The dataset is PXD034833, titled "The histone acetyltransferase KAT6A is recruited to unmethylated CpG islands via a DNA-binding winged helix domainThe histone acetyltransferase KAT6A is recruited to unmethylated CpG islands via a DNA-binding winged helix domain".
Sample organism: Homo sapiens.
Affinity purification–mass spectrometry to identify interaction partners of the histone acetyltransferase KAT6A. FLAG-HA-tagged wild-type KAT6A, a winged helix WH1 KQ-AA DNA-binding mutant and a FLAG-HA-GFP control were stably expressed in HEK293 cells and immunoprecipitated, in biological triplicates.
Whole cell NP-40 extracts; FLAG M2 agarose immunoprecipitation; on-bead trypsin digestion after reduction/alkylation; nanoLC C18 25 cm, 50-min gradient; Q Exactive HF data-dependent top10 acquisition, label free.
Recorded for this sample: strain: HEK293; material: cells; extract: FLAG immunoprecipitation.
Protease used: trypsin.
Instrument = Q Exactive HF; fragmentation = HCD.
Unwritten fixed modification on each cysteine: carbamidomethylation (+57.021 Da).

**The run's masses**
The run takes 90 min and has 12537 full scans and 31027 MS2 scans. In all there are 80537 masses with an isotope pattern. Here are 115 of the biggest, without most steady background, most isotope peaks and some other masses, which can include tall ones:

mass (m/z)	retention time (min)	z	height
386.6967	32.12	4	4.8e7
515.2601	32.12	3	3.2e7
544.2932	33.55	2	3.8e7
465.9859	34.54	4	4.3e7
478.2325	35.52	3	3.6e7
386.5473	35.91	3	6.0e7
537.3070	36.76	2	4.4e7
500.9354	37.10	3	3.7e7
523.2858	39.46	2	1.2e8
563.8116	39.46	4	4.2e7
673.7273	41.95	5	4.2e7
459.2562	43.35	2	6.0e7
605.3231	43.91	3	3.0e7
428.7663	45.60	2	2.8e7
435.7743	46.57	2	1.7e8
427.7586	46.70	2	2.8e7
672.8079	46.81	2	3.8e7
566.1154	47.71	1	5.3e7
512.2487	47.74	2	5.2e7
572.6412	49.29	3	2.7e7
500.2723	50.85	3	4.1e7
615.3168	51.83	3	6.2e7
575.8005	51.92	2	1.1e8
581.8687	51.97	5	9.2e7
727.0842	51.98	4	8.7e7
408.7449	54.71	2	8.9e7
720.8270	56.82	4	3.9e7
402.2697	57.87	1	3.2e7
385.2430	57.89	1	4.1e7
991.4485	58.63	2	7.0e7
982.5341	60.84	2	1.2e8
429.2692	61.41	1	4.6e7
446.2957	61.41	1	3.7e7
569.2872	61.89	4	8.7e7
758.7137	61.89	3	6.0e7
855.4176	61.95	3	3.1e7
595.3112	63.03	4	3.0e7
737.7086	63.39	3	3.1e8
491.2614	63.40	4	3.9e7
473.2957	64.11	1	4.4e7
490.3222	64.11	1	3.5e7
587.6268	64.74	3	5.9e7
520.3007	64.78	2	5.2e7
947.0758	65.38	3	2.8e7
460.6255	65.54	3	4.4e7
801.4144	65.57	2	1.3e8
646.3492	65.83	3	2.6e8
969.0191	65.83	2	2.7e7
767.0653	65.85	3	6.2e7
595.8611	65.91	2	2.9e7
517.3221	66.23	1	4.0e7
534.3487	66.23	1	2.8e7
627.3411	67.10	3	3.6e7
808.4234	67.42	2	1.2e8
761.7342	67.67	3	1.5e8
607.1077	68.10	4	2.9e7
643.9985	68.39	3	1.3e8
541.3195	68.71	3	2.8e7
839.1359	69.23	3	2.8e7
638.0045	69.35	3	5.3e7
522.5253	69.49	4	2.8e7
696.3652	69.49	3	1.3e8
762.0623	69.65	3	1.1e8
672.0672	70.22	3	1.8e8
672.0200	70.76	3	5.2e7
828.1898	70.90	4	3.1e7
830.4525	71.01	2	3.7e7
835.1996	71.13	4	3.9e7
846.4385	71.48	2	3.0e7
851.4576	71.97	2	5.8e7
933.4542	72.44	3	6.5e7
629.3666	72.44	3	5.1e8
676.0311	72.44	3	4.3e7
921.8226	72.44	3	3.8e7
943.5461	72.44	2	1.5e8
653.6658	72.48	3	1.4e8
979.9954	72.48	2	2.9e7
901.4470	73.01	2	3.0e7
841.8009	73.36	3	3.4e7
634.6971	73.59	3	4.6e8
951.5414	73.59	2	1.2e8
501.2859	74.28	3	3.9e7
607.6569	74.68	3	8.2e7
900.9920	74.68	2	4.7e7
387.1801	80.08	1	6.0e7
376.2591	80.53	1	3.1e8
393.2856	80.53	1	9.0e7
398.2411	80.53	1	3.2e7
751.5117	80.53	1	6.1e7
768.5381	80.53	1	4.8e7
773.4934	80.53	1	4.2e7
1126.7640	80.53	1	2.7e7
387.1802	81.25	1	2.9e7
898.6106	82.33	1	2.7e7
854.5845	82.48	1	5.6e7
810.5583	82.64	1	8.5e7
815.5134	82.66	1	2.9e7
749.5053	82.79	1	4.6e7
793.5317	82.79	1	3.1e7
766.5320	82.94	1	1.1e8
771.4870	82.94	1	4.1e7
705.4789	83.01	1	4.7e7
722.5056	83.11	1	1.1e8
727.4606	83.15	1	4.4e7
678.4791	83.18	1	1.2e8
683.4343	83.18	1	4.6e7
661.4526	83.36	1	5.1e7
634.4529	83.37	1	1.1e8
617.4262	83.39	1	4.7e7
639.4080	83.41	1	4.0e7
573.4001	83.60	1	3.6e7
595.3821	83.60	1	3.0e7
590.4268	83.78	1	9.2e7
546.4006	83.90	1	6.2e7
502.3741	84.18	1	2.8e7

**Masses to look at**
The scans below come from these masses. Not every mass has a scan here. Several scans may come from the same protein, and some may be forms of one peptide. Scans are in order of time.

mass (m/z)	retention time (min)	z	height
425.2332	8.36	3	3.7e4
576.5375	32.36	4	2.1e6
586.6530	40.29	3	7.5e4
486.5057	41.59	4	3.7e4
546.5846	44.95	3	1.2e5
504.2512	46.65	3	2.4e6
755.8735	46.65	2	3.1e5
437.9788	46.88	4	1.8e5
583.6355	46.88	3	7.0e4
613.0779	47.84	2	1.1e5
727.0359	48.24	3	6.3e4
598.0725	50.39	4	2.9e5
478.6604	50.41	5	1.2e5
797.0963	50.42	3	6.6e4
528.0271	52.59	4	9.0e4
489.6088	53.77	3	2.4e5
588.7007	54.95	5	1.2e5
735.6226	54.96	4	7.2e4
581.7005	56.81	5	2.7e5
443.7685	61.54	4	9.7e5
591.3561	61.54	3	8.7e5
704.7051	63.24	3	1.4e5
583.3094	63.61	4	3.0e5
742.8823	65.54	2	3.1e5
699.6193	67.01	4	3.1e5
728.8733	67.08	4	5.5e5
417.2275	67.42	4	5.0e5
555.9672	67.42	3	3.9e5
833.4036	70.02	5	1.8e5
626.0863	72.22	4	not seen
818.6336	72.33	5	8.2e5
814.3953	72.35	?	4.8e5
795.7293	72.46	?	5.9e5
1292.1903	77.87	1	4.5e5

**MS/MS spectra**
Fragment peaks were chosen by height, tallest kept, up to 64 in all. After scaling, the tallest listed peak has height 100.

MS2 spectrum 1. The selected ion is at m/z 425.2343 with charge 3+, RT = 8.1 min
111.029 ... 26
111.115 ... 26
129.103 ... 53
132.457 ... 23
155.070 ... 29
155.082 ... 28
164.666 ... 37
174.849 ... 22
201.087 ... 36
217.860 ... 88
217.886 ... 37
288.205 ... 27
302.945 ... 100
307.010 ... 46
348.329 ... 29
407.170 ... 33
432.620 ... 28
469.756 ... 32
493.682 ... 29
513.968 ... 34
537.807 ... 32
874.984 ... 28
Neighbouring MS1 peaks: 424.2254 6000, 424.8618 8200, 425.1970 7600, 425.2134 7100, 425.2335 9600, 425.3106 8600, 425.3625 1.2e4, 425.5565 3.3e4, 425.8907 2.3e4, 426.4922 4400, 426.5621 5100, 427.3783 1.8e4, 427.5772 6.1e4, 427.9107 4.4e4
Assignments: no ion series assigned
Candidate sequences: unknown

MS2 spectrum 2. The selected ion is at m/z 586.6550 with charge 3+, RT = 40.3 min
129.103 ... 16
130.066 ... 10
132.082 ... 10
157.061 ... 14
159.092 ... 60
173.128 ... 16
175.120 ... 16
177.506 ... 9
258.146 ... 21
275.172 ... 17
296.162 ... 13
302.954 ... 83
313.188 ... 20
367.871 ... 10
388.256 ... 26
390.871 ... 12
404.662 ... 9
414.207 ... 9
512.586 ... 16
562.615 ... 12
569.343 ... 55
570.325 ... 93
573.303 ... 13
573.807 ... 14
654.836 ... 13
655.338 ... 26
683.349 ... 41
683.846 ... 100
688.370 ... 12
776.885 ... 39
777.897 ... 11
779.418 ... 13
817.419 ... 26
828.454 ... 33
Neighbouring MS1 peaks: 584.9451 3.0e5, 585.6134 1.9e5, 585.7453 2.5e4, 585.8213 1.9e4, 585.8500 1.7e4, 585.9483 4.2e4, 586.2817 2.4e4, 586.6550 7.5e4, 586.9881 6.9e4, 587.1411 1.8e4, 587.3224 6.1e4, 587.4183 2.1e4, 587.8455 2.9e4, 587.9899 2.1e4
Assignments: a2 = 173.128, y1 = 175.120, b12-H2O++ = 655.338, y5 = 688.370, y13++ = 779.418, y6 = 817.419, b8 = 828.454
Candidate sequences:
1) SLSRPSSLIEQEKQR - strong

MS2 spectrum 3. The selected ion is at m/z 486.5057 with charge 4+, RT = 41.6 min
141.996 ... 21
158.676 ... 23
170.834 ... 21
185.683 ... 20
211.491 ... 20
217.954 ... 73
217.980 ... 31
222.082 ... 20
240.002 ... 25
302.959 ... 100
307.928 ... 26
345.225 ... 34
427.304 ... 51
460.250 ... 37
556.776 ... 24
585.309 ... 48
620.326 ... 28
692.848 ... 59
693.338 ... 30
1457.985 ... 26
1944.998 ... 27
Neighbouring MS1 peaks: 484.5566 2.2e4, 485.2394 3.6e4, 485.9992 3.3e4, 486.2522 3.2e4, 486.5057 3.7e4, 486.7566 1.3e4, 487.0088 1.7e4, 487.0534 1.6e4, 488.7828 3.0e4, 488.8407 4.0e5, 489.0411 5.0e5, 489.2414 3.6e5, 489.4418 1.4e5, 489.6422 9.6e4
Assignments: y3 = 345.225, y4 = 460.250, b11++ = 585.309, b13++ = 692.848
Candidate sequences:
1) RGSSTERPQLGSQVDLGR - weak

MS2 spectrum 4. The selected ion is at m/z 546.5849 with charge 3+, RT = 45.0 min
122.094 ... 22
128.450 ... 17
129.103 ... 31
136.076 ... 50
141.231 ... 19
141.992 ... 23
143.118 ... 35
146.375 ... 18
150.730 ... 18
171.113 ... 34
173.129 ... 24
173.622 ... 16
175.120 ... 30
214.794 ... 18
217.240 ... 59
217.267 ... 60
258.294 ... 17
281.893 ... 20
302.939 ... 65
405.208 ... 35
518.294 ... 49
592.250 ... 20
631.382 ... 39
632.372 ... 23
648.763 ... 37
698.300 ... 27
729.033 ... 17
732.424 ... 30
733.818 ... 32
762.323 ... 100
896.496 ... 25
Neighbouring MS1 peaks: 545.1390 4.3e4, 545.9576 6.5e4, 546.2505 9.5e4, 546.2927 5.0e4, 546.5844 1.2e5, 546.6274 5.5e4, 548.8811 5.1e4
Assignments: a2 = 143.118, b2 = 171.113, y1 = 175.120, y10++ = 648.763, y11++ = 698.300, y12++ = 733.818, y13++ = 762.323
Candidate sequences:
1) IGAVNCGDDRMLCR picked at isotope +1 - strong

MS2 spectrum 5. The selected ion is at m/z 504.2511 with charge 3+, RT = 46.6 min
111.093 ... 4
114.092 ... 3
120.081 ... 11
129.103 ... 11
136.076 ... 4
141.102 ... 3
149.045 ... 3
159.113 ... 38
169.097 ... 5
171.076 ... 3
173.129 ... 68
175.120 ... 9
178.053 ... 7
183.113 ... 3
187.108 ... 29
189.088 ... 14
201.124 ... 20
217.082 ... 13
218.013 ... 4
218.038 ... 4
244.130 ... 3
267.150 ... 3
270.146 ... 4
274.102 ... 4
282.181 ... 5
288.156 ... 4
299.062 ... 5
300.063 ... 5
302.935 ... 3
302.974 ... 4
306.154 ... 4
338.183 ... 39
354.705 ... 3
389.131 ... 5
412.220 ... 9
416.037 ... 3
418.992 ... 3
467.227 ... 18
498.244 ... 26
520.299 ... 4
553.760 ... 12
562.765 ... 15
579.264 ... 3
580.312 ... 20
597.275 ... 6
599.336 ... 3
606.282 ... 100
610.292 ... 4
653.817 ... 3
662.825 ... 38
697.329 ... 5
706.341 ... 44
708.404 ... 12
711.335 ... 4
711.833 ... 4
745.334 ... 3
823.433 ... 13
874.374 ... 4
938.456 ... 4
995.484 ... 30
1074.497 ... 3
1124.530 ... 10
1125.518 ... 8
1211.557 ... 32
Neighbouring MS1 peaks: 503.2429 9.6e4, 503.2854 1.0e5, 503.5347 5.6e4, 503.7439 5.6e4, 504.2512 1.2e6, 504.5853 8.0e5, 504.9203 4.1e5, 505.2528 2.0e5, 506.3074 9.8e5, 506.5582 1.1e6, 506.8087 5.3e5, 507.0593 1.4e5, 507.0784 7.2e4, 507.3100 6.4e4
Assignments: immonium Y = 136.076, a2 = 159.113, b2-H2O = 169.097, internal SI-CO = 173.129, y1 = 175.120, internal SI-H2O = 183.113, b2 = 187.108, internal SE-CO = 189.088, internal SI = 201.124, internal SE = 217.082, internal DK = 244.130, internal SIS-H2O = 270.146, internal SEG = 274.102, b3-H2O = 282.181, internal SIS = 288.156, y2 = 338.183, y5++ = 354.705, internal SEGD = 389.131, y6++ = 412.220, y3 = 467.227, y8++ = 498.244, y9-H2O++ = 553.760, y9++ = 562.765, y4 = 580.312, y10-H2O++ = 597.275, y10++ = 606.282, y11-H2O++ = 653.817, y11++ = 662.825, y12-H2O++ = 697.329, y12++ = 706.341, y5 = 708.404, y6 = 823.433, y7 = 938.456, y8 = 995.484, y9 = 1124.530, y10 = 1211.557
Candidate sequences:
1) VSISEGDDKIEYR - very strong

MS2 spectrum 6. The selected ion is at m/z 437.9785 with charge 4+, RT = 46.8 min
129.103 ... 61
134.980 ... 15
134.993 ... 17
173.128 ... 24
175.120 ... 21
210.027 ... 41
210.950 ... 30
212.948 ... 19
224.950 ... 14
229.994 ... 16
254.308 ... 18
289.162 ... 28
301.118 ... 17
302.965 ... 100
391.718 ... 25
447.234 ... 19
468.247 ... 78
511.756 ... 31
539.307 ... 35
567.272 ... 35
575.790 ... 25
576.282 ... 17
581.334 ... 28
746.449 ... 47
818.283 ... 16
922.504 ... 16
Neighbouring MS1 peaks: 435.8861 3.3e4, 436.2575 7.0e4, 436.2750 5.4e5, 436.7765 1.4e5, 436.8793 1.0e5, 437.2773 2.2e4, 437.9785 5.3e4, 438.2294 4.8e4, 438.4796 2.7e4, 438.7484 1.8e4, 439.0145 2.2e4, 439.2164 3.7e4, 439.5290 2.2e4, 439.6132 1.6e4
Assignments: y1 = 175.120, y2 = 289.162, y6++ = 391.718, y7-H2O++ = 447.234, b4 = 468.247, y8-NH3++ = 511.756, y4 = 539.307, y9-H2O++ = 575.790, y9-NH3++ = 576.282, b5 = 581.334
Candidate sequences:
1) [Gln->pyro-Glu]-QIKDLEQEKDHLNR - strong

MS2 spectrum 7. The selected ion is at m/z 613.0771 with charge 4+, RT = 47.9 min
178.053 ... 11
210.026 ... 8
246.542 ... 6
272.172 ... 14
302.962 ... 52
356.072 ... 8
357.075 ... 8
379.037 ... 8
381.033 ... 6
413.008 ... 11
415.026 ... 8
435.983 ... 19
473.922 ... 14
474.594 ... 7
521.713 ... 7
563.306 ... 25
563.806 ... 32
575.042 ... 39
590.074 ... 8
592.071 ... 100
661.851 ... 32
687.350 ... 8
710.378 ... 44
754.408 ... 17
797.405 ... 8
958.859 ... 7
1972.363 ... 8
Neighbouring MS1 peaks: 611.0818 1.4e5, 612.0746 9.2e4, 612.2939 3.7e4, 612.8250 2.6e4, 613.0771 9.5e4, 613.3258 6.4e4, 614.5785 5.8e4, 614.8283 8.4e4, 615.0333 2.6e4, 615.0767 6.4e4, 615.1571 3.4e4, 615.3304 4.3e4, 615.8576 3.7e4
Assignments: y13+++ = 473.922, b11++ = 563.806, y12++ = 661.851, y13++ = 710.378, b7 = 754.408, y15++ = 797.405
Candidate sequences:
1) LRELAGNTSSPPLSPGRPSPMQR picked at isotope +1 - weak

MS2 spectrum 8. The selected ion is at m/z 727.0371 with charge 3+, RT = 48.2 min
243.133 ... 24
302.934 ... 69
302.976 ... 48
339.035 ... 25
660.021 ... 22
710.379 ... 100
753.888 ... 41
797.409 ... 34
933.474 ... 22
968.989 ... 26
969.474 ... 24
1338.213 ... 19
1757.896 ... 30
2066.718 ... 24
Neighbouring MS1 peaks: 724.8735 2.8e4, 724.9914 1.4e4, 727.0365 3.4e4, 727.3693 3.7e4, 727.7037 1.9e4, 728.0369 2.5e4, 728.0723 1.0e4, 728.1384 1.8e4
Assignments: b2 = 243.133, y13++ = 710.379, y14++ = 753.888, y15++ = 797.409, y18++ = 933.474, y19++ = 968.989
Candidate sequences:
1) ELAGNTSSPPLSPGRPSPMQR - strong

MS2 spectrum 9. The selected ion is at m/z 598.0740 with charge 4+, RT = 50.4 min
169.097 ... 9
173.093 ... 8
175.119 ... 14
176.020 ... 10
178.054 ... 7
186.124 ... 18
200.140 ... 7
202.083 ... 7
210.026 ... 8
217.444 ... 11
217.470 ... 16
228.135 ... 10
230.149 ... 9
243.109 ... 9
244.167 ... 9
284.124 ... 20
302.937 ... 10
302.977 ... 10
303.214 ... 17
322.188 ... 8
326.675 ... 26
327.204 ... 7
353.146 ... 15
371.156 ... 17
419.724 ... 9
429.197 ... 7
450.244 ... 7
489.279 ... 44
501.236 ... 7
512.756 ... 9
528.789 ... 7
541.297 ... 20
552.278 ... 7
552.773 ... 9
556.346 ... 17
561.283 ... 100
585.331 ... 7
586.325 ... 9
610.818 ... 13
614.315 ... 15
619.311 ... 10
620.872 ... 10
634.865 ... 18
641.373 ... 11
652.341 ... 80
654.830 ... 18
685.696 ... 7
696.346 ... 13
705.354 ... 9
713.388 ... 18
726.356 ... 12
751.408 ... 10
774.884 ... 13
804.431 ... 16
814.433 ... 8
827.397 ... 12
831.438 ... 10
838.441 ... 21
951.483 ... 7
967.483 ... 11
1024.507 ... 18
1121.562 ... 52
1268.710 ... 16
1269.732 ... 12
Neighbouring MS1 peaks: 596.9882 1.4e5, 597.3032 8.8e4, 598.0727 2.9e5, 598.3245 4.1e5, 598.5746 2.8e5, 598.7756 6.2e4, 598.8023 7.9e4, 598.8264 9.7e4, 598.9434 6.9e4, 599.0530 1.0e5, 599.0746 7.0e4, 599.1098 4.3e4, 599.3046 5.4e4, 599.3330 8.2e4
Assignments: b2-NH3 = 169.097, y1 = 175.119, b2 = 186.124, internal NL-CO = 200.140, internal NL = 228.135, internal TK = 230.149, internal PGE = 284.124, y2 = 303.214, y5++ = 326.675, internal NLV = 327.204, internal PGES = 371.156, y7++ = 419.724, internal EDAL = 429.197, y4 = 489.279, b5 = 501.236, y9++ = 512.756, b10++ = 528.789, y10-H2O++ = 552.278, y10-NH3++ = 552.773, y10++ = 561.283, b11++ = 585.331, y11++ = 610.818, b6 = 614.315, b12++ = 634.865, y5 = 652.341, b7 = 713.388, y6 = 751.408, b8 = 814.433, y7 = 838.441, y8 = 967.483, y9 = 1024.507, y10 = 1121.562, b12 = 1268.710
Candidate sequences:
1) GKEDALVTKNLVPGESVYGEKR - very strong

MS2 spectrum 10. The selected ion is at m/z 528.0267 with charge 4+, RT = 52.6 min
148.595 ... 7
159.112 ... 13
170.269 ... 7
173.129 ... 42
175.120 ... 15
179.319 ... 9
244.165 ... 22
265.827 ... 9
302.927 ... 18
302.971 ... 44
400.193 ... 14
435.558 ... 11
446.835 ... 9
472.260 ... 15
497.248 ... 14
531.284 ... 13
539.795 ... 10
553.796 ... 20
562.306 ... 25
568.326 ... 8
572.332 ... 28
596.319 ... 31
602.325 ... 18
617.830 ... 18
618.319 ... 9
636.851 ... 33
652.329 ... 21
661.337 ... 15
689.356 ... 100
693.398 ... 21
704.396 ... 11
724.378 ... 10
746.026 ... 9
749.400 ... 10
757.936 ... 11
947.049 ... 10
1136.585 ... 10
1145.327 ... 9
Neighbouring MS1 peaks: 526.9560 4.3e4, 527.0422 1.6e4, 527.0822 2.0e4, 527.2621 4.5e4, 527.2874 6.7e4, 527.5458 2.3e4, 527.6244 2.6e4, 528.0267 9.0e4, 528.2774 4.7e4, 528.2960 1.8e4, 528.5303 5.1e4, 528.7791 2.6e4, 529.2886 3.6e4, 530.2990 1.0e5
Assignments: y1 = 175.120, b8++ = 472.260, y4 = 531.284, b9++ = 553.796, y5 = 602.325, b10++ = 617.830, b11-H2O++ = 652.329, b11++ = 661.337, y6 = 689.356
Candidate sequences:
1) KSERLELSYQSVSAENLR - strong

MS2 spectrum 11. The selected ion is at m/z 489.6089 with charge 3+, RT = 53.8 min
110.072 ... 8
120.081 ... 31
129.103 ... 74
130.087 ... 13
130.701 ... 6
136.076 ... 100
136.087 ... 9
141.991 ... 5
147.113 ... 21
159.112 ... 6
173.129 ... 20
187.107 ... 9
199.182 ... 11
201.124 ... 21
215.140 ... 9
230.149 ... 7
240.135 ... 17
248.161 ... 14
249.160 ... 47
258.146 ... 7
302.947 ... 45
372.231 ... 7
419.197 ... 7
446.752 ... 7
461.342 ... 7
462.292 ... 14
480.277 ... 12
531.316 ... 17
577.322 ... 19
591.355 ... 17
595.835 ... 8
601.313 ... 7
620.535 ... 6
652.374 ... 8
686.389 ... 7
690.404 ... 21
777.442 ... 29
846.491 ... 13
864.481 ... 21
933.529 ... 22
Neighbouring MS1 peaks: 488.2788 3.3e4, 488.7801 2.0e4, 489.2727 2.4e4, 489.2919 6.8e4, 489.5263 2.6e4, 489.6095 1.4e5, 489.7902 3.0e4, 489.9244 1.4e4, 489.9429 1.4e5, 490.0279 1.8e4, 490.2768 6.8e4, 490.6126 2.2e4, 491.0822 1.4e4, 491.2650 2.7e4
Assignments: y1-H2O = 129.103, y1-NH3 = 130.087, immonium Y = 136.076, y1 = 147.113, internal TL = 215.140, y2-H2O = 230.149, internal EK-H2O = 240.135, y2 = 248.161, a2 = 249.160, internal EK = 258.146, y4 = 462.292, y10++ = 531.316, y5 = 577.322, y11++ = 595.835, y12++ = 652.374, y6 = 690.404, y8 = 846.491, y9 = 933.529
Candidate sequences:
1) YLEKSGVLDTLTK - very strong

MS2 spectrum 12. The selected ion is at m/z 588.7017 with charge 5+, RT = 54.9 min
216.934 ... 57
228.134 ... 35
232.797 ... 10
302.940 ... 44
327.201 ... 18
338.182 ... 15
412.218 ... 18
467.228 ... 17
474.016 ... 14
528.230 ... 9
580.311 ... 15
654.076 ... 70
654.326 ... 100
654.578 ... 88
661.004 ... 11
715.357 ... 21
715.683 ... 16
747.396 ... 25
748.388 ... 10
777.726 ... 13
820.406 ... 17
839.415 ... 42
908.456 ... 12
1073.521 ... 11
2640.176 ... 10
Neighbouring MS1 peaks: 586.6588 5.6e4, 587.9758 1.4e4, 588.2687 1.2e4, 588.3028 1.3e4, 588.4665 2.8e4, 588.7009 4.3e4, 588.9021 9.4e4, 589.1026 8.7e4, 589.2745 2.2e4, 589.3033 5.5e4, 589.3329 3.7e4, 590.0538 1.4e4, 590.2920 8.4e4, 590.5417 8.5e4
Against scan 5, the neutral mass is about 1428.74 Da heavier. Recurring here: scan 5's y2, y3, y4 and y6++.
Assignments: b2 = 228.134, b3 = 327.201, y2 = 338.182, y6++ = 412.218, y3 = 467.228, y4 = 580.311, y17+++ = 661.004, y18+++ = 715.357, y19+++ = 748.388, y21+++ = 820.406, y22+++ = 839.415
Candidate sequences:
1) NLVPGESVYGEKRVSISEGDDKIEYR - strong

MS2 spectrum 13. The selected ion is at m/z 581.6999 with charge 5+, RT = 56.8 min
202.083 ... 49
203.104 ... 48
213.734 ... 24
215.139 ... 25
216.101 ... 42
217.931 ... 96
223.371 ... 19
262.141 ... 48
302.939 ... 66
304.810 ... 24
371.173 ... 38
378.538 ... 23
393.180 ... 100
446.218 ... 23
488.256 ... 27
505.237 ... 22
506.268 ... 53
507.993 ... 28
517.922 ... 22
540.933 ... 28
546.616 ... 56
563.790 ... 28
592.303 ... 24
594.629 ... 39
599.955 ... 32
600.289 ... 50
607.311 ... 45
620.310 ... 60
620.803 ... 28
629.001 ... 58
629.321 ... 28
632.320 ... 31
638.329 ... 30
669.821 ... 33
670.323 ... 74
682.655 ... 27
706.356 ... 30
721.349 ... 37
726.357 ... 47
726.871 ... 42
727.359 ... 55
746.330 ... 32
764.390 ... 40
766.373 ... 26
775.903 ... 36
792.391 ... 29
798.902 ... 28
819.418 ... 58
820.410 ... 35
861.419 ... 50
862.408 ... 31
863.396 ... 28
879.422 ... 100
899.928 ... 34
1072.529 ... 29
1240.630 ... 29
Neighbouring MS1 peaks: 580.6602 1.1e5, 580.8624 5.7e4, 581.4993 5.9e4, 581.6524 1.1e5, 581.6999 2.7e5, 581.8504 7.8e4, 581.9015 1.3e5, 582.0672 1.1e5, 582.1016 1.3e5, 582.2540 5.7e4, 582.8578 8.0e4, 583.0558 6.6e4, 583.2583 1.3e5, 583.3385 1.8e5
Assignments: b2 = 203.104, y2 = 262.141, b3-H2O = 371.173, y3 = 393.180, b12+++ = 446.218, b4 = 488.256, y4 = 506.268, b16+++ = 600.289, y5 = 607.311, b11++ = 620.310, y6 = 721.349, y14-NH3++ = 775.903, y8-H2O = 861.419, y8-NH3 = 862.408, y8 = 879.422
Candidate sequences:
1) TTWVTKHAAENPGKYNILGTNTIMDK picked at isotope +1 - moderate
2) TTWVTKHAAENPGKYN[Deamidated]ILGTNTIMDK - very weak
The 1 Da shift has two readings: isotope or deamidation.

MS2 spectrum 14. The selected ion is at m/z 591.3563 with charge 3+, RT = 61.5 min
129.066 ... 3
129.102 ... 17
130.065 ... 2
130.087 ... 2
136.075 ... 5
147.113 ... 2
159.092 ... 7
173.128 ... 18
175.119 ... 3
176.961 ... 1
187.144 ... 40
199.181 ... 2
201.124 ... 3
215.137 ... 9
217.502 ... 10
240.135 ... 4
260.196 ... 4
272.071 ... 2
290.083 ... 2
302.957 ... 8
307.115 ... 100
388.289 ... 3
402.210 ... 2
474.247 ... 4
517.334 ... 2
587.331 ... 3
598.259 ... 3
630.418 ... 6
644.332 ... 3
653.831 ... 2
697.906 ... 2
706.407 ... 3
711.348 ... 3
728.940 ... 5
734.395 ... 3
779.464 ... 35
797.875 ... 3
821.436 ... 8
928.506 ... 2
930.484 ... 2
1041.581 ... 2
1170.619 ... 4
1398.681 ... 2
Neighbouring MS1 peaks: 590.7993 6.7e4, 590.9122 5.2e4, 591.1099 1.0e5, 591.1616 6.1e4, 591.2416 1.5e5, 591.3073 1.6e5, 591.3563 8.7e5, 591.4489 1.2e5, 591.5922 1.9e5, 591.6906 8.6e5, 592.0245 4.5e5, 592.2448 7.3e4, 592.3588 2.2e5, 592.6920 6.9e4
Assignments: y1-H2O = 129.102, y1-NH3 = 130.087, y1 = 147.113, a2 = 187.144, b2 = 215.137, y2 = 260.196, y3 = 388.289, y4 = 517.334, y5 = 630.418, y12++ = 728.940, y13++ = 779.464, b8 = 930.484
Candidate sequences:
1) TLTTLREDLVLEKLK - very strong

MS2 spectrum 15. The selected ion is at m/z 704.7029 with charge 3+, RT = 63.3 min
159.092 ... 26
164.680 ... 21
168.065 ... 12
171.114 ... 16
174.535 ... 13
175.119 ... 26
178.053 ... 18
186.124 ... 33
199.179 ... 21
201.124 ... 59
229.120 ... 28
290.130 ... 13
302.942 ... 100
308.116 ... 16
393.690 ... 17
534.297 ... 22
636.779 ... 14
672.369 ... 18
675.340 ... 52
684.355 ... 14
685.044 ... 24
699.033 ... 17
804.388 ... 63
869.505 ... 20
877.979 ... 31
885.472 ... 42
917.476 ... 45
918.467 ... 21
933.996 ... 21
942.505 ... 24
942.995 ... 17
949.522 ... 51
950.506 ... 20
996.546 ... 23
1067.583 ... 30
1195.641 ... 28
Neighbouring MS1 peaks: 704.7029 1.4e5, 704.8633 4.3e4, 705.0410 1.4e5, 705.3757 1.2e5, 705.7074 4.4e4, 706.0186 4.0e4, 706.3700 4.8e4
Assignments: y1 = 175.119, a2 = 201.124, b2 = 229.120, y7-H2O++ = 393.690, b10++ = 534.297, y6 = 675.340, parent-NH3+++ = 699.033, y7 = 804.388, y16++ = 877.979, y8 = 917.476, y17-NH3++ = 933.996, y17++ = 942.505, b9 = 996.546, b10 = 1067.583, b11 = 1195.641
Candidate sequences:
1) DLEALRLANAQLEGAEKDR - strong

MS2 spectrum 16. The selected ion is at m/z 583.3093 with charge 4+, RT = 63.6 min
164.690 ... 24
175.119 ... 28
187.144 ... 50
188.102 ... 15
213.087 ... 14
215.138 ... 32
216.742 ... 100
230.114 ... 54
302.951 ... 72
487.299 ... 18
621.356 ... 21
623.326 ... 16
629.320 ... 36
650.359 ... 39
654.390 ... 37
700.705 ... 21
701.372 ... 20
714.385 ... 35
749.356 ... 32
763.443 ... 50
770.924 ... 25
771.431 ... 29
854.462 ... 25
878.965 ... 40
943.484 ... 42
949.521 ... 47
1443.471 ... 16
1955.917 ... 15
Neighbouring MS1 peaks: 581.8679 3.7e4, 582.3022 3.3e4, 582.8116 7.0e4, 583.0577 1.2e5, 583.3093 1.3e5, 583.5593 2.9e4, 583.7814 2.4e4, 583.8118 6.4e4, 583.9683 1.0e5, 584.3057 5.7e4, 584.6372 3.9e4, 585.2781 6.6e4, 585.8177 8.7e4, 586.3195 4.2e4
Assignments: y1 = 175.119, b2-NH3 = 213.087, y5+++ = 215.138, b2 = 230.114, y10++ = 621.356, y16+++ = 629.320, y18+++ = 700.705, y12++ = 714.385, y13++ = 770.924, y13++ 13C = 771.431, y15++ = 878.965, y16++ = 943.484
Candidate sequences:
1) TQTLESELGELEAERQALRR picked at isotope +1 - strong

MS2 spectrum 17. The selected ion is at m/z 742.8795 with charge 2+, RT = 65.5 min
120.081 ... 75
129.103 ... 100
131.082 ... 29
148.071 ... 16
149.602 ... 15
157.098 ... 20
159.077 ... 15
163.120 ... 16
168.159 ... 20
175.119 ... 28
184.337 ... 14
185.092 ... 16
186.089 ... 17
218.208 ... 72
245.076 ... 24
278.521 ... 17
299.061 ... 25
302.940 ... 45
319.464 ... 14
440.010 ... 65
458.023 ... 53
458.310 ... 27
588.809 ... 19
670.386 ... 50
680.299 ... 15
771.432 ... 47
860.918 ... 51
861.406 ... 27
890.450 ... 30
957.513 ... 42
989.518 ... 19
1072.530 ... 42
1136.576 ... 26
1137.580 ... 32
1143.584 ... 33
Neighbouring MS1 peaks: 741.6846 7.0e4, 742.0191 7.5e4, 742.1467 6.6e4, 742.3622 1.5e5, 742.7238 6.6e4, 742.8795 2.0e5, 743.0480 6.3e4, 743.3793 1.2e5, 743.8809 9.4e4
Assignments: a2 = 129.103, b2 = 157.098, y1 = 175.119, y4 = 458.310, y6 = 670.386, y7 = 771.432, y8 = 957.513, y9 = 1072.530, y10 = 1143.584
Candidate sequences:
1) GVGQADWTPDLGLR - very strong

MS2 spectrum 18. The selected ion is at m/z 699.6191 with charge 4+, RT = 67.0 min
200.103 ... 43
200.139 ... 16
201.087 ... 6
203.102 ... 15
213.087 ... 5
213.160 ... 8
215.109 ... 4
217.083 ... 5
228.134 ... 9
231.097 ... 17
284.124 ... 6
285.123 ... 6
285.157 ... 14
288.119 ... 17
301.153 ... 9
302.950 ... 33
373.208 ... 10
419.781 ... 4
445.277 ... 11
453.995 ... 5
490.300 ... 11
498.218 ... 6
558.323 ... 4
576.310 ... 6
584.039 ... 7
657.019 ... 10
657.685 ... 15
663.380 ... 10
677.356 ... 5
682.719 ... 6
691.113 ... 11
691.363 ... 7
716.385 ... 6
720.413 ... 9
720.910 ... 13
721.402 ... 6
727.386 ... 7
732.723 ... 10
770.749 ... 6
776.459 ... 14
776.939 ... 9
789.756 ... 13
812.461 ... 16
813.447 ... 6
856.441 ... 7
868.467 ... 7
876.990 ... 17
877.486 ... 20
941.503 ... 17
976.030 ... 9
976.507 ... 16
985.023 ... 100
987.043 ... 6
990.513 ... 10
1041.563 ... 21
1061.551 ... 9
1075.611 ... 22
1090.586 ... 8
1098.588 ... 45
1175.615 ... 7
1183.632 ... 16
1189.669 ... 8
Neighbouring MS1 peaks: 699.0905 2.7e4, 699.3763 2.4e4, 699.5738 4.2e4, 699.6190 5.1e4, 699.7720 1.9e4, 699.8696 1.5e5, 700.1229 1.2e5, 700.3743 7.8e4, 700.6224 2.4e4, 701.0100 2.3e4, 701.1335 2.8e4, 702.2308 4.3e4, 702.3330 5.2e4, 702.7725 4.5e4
Assignments: b2 = 200.103, internal IN-CO = 200.139, internal EA = 201.087, internal TT = 203.102, internal TE-H2O = 213.087, internal SE = 217.083, internal IN = 228.134, internal TE = 231.097, b3-NH3 = 284.124, internal GIN = 285.157, internal TEG = 288.119, b3 = 301.153, y8++ = 445.277, y4 = 490.300, y18+++ = 657.019, y12++ = 663.380, y13++ = 720.413, y13++ 13C = 720.910, y20+++ = 732.723, y7 = 776.459, y14++ = 776.939, y15++ = 812.461, y16-NH3++ = 868.467, y16++ = 876.990, y16++ 13C = 877.486, y17++ = 941.503, y18-H2O++ = 976.030, y18-NH3++ = 976.507, y18++ = 985.023, y19++ = 1041.563, y10 = 1075.611, y20++ = 1098.588, y22++ = 1183.632
Candidate sequences:
1) AQTEGINISEEALNHLGEIGTKTTLR - very strong

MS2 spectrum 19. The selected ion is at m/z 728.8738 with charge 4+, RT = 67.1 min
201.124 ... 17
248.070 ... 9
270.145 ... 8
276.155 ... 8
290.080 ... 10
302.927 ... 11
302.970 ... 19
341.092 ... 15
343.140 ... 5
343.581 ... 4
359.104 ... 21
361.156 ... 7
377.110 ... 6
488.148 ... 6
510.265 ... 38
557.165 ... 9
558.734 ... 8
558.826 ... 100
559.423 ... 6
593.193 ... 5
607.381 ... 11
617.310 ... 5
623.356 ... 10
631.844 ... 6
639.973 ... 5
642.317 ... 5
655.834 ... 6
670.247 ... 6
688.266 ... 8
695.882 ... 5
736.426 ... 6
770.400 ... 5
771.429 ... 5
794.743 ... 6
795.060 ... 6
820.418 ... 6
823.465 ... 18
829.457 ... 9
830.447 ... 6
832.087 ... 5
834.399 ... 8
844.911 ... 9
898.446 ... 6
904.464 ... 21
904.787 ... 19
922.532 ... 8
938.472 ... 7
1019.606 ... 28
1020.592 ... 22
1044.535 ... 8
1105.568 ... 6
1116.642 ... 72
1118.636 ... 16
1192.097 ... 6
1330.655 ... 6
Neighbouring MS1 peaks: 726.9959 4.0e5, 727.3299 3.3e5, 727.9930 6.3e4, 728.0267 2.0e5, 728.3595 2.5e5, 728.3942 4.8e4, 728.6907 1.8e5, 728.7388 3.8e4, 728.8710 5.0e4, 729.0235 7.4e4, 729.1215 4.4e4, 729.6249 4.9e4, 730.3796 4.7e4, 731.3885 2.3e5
Assignments: b2 = 201.124, b3-H2O = 270.145, y5-NH3 = 642.317, y11++ = 655.834, y21+++ = 794.743, y7 = 829.457, b23+++ = 832.087, y24+++ = 904.464, y9 = 1044.535, y19++ = 1105.568
Candidate sequences:
1) VTSLETATEKVEALEHESQGLQLENR picked at isotope +1 - moderate

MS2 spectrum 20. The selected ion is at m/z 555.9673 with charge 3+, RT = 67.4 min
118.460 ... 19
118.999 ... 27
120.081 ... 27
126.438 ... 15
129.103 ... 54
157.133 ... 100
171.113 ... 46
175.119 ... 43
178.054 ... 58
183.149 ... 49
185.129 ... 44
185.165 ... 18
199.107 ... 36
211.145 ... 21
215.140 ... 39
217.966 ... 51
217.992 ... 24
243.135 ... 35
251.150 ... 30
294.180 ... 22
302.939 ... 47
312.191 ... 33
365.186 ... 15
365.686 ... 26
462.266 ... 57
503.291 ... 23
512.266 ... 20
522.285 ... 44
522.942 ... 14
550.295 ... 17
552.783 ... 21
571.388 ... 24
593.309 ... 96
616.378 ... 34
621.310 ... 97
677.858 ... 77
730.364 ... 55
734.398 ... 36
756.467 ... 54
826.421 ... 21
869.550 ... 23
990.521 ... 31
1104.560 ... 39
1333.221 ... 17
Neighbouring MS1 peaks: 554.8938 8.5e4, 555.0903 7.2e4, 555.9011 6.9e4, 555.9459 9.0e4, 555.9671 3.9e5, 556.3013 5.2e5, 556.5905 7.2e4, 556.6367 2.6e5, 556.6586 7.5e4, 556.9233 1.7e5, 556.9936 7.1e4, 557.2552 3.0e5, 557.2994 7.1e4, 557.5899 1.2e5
Assignments: immonium F = 120.081, a2 = 171.113, y1 = 175.119, internal PL-CO = 183.149, b2 = 199.107, internal PL = 211.145, internal LH = 251.150, b3-H2O = 294.180, b3 = 312.191, y6++ = 365.686, y4 = 462.266, y13+++ = 522.285, parent-NH3+++ = 550.295, y9++ = 552.783, y5 = 593.309, y10++ = 621.310, y11++ = 677.858, y6 = 730.364, y12++ = 734.398, y7-NH3 = 826.421, y8 = 990.521, y9 = 1104.560
Candidate sequences:
1) TPLLHNFLHMLSSR - very strong

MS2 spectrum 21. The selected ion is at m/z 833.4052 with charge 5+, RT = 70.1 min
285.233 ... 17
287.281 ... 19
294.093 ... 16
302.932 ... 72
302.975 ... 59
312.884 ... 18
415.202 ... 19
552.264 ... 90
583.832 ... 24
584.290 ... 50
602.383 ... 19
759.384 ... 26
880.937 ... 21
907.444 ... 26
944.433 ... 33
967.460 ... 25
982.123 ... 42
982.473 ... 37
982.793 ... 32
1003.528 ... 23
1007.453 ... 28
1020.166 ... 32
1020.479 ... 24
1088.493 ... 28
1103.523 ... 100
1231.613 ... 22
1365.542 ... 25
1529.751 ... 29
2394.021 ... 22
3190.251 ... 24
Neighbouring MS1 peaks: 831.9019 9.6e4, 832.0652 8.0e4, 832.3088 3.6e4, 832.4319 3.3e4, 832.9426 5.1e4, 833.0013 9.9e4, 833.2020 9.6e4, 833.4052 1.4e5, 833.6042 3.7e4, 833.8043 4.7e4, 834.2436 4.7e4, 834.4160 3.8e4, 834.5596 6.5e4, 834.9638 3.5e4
Assignments: no ion series assigned
Candidate sequences: no peptide assigned

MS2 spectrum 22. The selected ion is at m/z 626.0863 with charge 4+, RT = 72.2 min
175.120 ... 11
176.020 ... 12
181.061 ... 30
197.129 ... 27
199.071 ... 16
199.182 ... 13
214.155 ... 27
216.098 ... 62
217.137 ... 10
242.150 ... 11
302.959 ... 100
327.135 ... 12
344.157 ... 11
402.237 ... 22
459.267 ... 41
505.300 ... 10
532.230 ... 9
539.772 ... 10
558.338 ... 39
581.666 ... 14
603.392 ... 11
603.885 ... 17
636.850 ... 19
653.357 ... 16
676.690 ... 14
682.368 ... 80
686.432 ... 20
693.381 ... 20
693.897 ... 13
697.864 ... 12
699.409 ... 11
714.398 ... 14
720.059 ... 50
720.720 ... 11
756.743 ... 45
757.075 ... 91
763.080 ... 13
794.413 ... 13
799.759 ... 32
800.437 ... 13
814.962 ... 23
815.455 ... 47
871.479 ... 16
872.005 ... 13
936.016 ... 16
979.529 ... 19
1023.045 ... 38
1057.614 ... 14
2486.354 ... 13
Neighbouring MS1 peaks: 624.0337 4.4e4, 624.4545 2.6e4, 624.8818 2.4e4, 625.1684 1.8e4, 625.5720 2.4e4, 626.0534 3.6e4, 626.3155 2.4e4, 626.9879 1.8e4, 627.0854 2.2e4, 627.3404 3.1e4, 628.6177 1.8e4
Assignments: y1 = 175.120, b2-NH3 = 199.071, internal QL-CO = 214.155, b2 = 216.098, internal QL = 242.150, b3-NH3 = 327.135, b3 = 344.157, y4 = 459.267, y13+++ = 505.300, y5 = 558.338, y11++ = 636.850, y17+++ = 653.357, y18+++ = 682.368, y6 = 686.432, y12++ = 693.381, y19+++ = 720.059, y14++ = 814.962, y15++ = 871.479, y16++ = 936.016, y17++ = 979.529, y18++ = 1023.045, y9 = 1057.614
Candidate sequences:
1) SQQLSSELDKLSQELEKVGLNR - very strong

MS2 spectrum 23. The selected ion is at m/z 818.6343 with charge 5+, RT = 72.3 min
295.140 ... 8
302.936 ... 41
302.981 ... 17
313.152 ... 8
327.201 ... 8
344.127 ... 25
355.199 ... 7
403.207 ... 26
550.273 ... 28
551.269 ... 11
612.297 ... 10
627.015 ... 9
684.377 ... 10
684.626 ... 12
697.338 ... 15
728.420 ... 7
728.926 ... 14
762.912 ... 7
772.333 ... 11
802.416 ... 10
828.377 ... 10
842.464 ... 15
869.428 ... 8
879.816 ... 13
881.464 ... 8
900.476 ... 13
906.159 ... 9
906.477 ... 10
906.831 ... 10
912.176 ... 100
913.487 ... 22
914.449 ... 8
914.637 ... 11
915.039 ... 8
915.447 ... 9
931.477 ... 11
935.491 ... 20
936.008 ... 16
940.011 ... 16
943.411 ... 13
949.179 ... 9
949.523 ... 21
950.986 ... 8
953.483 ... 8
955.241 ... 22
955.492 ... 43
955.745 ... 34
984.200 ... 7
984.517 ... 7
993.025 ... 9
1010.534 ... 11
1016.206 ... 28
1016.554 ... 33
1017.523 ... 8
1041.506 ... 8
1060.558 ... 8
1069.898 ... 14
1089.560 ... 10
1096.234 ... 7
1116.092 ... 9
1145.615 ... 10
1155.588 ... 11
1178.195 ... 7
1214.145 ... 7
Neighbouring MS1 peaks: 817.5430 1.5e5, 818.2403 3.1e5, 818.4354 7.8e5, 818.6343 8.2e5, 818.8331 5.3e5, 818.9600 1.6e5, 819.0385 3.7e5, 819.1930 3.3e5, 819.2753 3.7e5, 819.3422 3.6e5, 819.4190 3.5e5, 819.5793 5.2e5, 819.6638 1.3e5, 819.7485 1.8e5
Assignments: y13++ = 728.420, y13++ 13C = 728.926, y15++ = 842.464, y24+++ = 879.816, b10 = 881.464, y25+++ = 912.176, y17++ = 935.491, y28+++ = 1016.206, b11 = 1041.506, y19++ = 1060.558, y21++ = 1145.615, y22++ = 1214.145
Candidate sequences:
1) VGIPSGLGAECPSQPPLHGIHIADNNPFNLLRIPGSVSR picked at isotope +2 - strong

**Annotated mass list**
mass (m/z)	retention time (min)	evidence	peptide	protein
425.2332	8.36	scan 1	unknown	-
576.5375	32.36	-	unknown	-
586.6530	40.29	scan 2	SLSRPSSLIEQEKQR	AKAP13
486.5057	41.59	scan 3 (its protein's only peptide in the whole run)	RGSSTERPQLGSQVDLGR (uncertain)	BCORL1, if the peptide is right (rests on one peptide)
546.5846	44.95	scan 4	IGAVNCGDDRMLCR picked at isotope +1	DNAJC10
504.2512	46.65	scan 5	VSISEGDDKIEYR	FBL
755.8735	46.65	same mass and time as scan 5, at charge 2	VSISEGDDKIEYR	FBL
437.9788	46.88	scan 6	[Gln->pyro-Glu]-QIKDLEQEKDHLNR	CCDC88C
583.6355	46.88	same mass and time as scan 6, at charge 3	[Gln->pyro-Glu]-QIKDLEQEKDHLNR	CCDC88C
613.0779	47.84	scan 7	LRELAGNTSSPPLSPGRPSPMQR picked at isotope +1 (uncertain)	BCL11A, if the peptide is right
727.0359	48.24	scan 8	ELAGNTSSPPLSPGRPSPMQR	BCL11A
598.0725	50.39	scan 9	GKEDALVTKNLVPGESVYGEKR	FBL
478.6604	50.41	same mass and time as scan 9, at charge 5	GKEDALVTKNLVPGESVYGEKR	FBL
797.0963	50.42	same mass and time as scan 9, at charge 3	GKEDALVTKNLVPGESVYGEKR	FBL
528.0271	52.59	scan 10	KSERLELSYQSVSAENLR	CCDC88C
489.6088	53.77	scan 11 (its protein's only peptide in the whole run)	YLEKSGVLDTLTK	MYCBP (rests on one peptide)
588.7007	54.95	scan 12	NLVPGESVYGEKRVSISEGDDKIEYR	FBL
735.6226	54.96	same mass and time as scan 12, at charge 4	NLVPGESVYGEKRVSISEGDDKIEYR	FBL
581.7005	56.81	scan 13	TTWVTKHAAENPGKYNILGTNTIMDK picked at isotope +1 (uncertain)	HNRNPU
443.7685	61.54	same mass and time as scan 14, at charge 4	TLTTLREDLVLEKLK	CCDC88C
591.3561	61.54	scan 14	TLTTLREDLVLEKLK	CCDC88C
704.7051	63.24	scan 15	DLEALRLANAQLEGAEKDR	CCDC88C
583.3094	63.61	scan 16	TQTLESELGELEAERQALRR picked at isotope +1	CCDC88C
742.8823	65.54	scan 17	GVGQADWTPDLGLR	TNKS1BP1
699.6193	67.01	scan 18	AQTEGINISEEALNHLGEIGTKTTLR	RUVBL1
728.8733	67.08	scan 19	VTSLETATEKVEALEHESQGLQLENR picked at isotope +1 (uncertain)	CCDC88C, if the peptide is right
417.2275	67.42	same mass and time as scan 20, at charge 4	TPLLHNFLHMLSSR	AMBRA1
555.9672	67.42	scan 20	TPLLHNFLHMLSSR	AMBRA1
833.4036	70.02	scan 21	unknown	-
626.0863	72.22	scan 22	SQQLSSELDKLSQELEKVGLNR	CCDC88C
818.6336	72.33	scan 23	VGIPSGLGAECPSQPPLHGIHIADNNPFNLLRIPGSVSR picked at isotope +2	BCL11A
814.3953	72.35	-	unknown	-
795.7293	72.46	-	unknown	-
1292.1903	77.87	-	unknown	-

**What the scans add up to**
- Scans 5, 9 and 12: 3 peptides of rRNA 2'-O-methyltransferase fibrillarin (FBL, P22087). These scans cover residues 101-135 of its 321 residues.
- Scans 6, 10, 14, 15, 16 and 22: 6 peptides of Protein Daple (CCDC88C, Q9P219). These scans cover residues 555-568, 753-770, 782-820 and 906-942 of its 2028 residues. Scan 19 may belong here too.
- Scans 8 and 23: 2 peptides of BCL11 transcription factor A (BCL11A, Q9H165). These scans cover residues 211-249 and 321-341 of its 835 residues. Scan 7 may belong here too.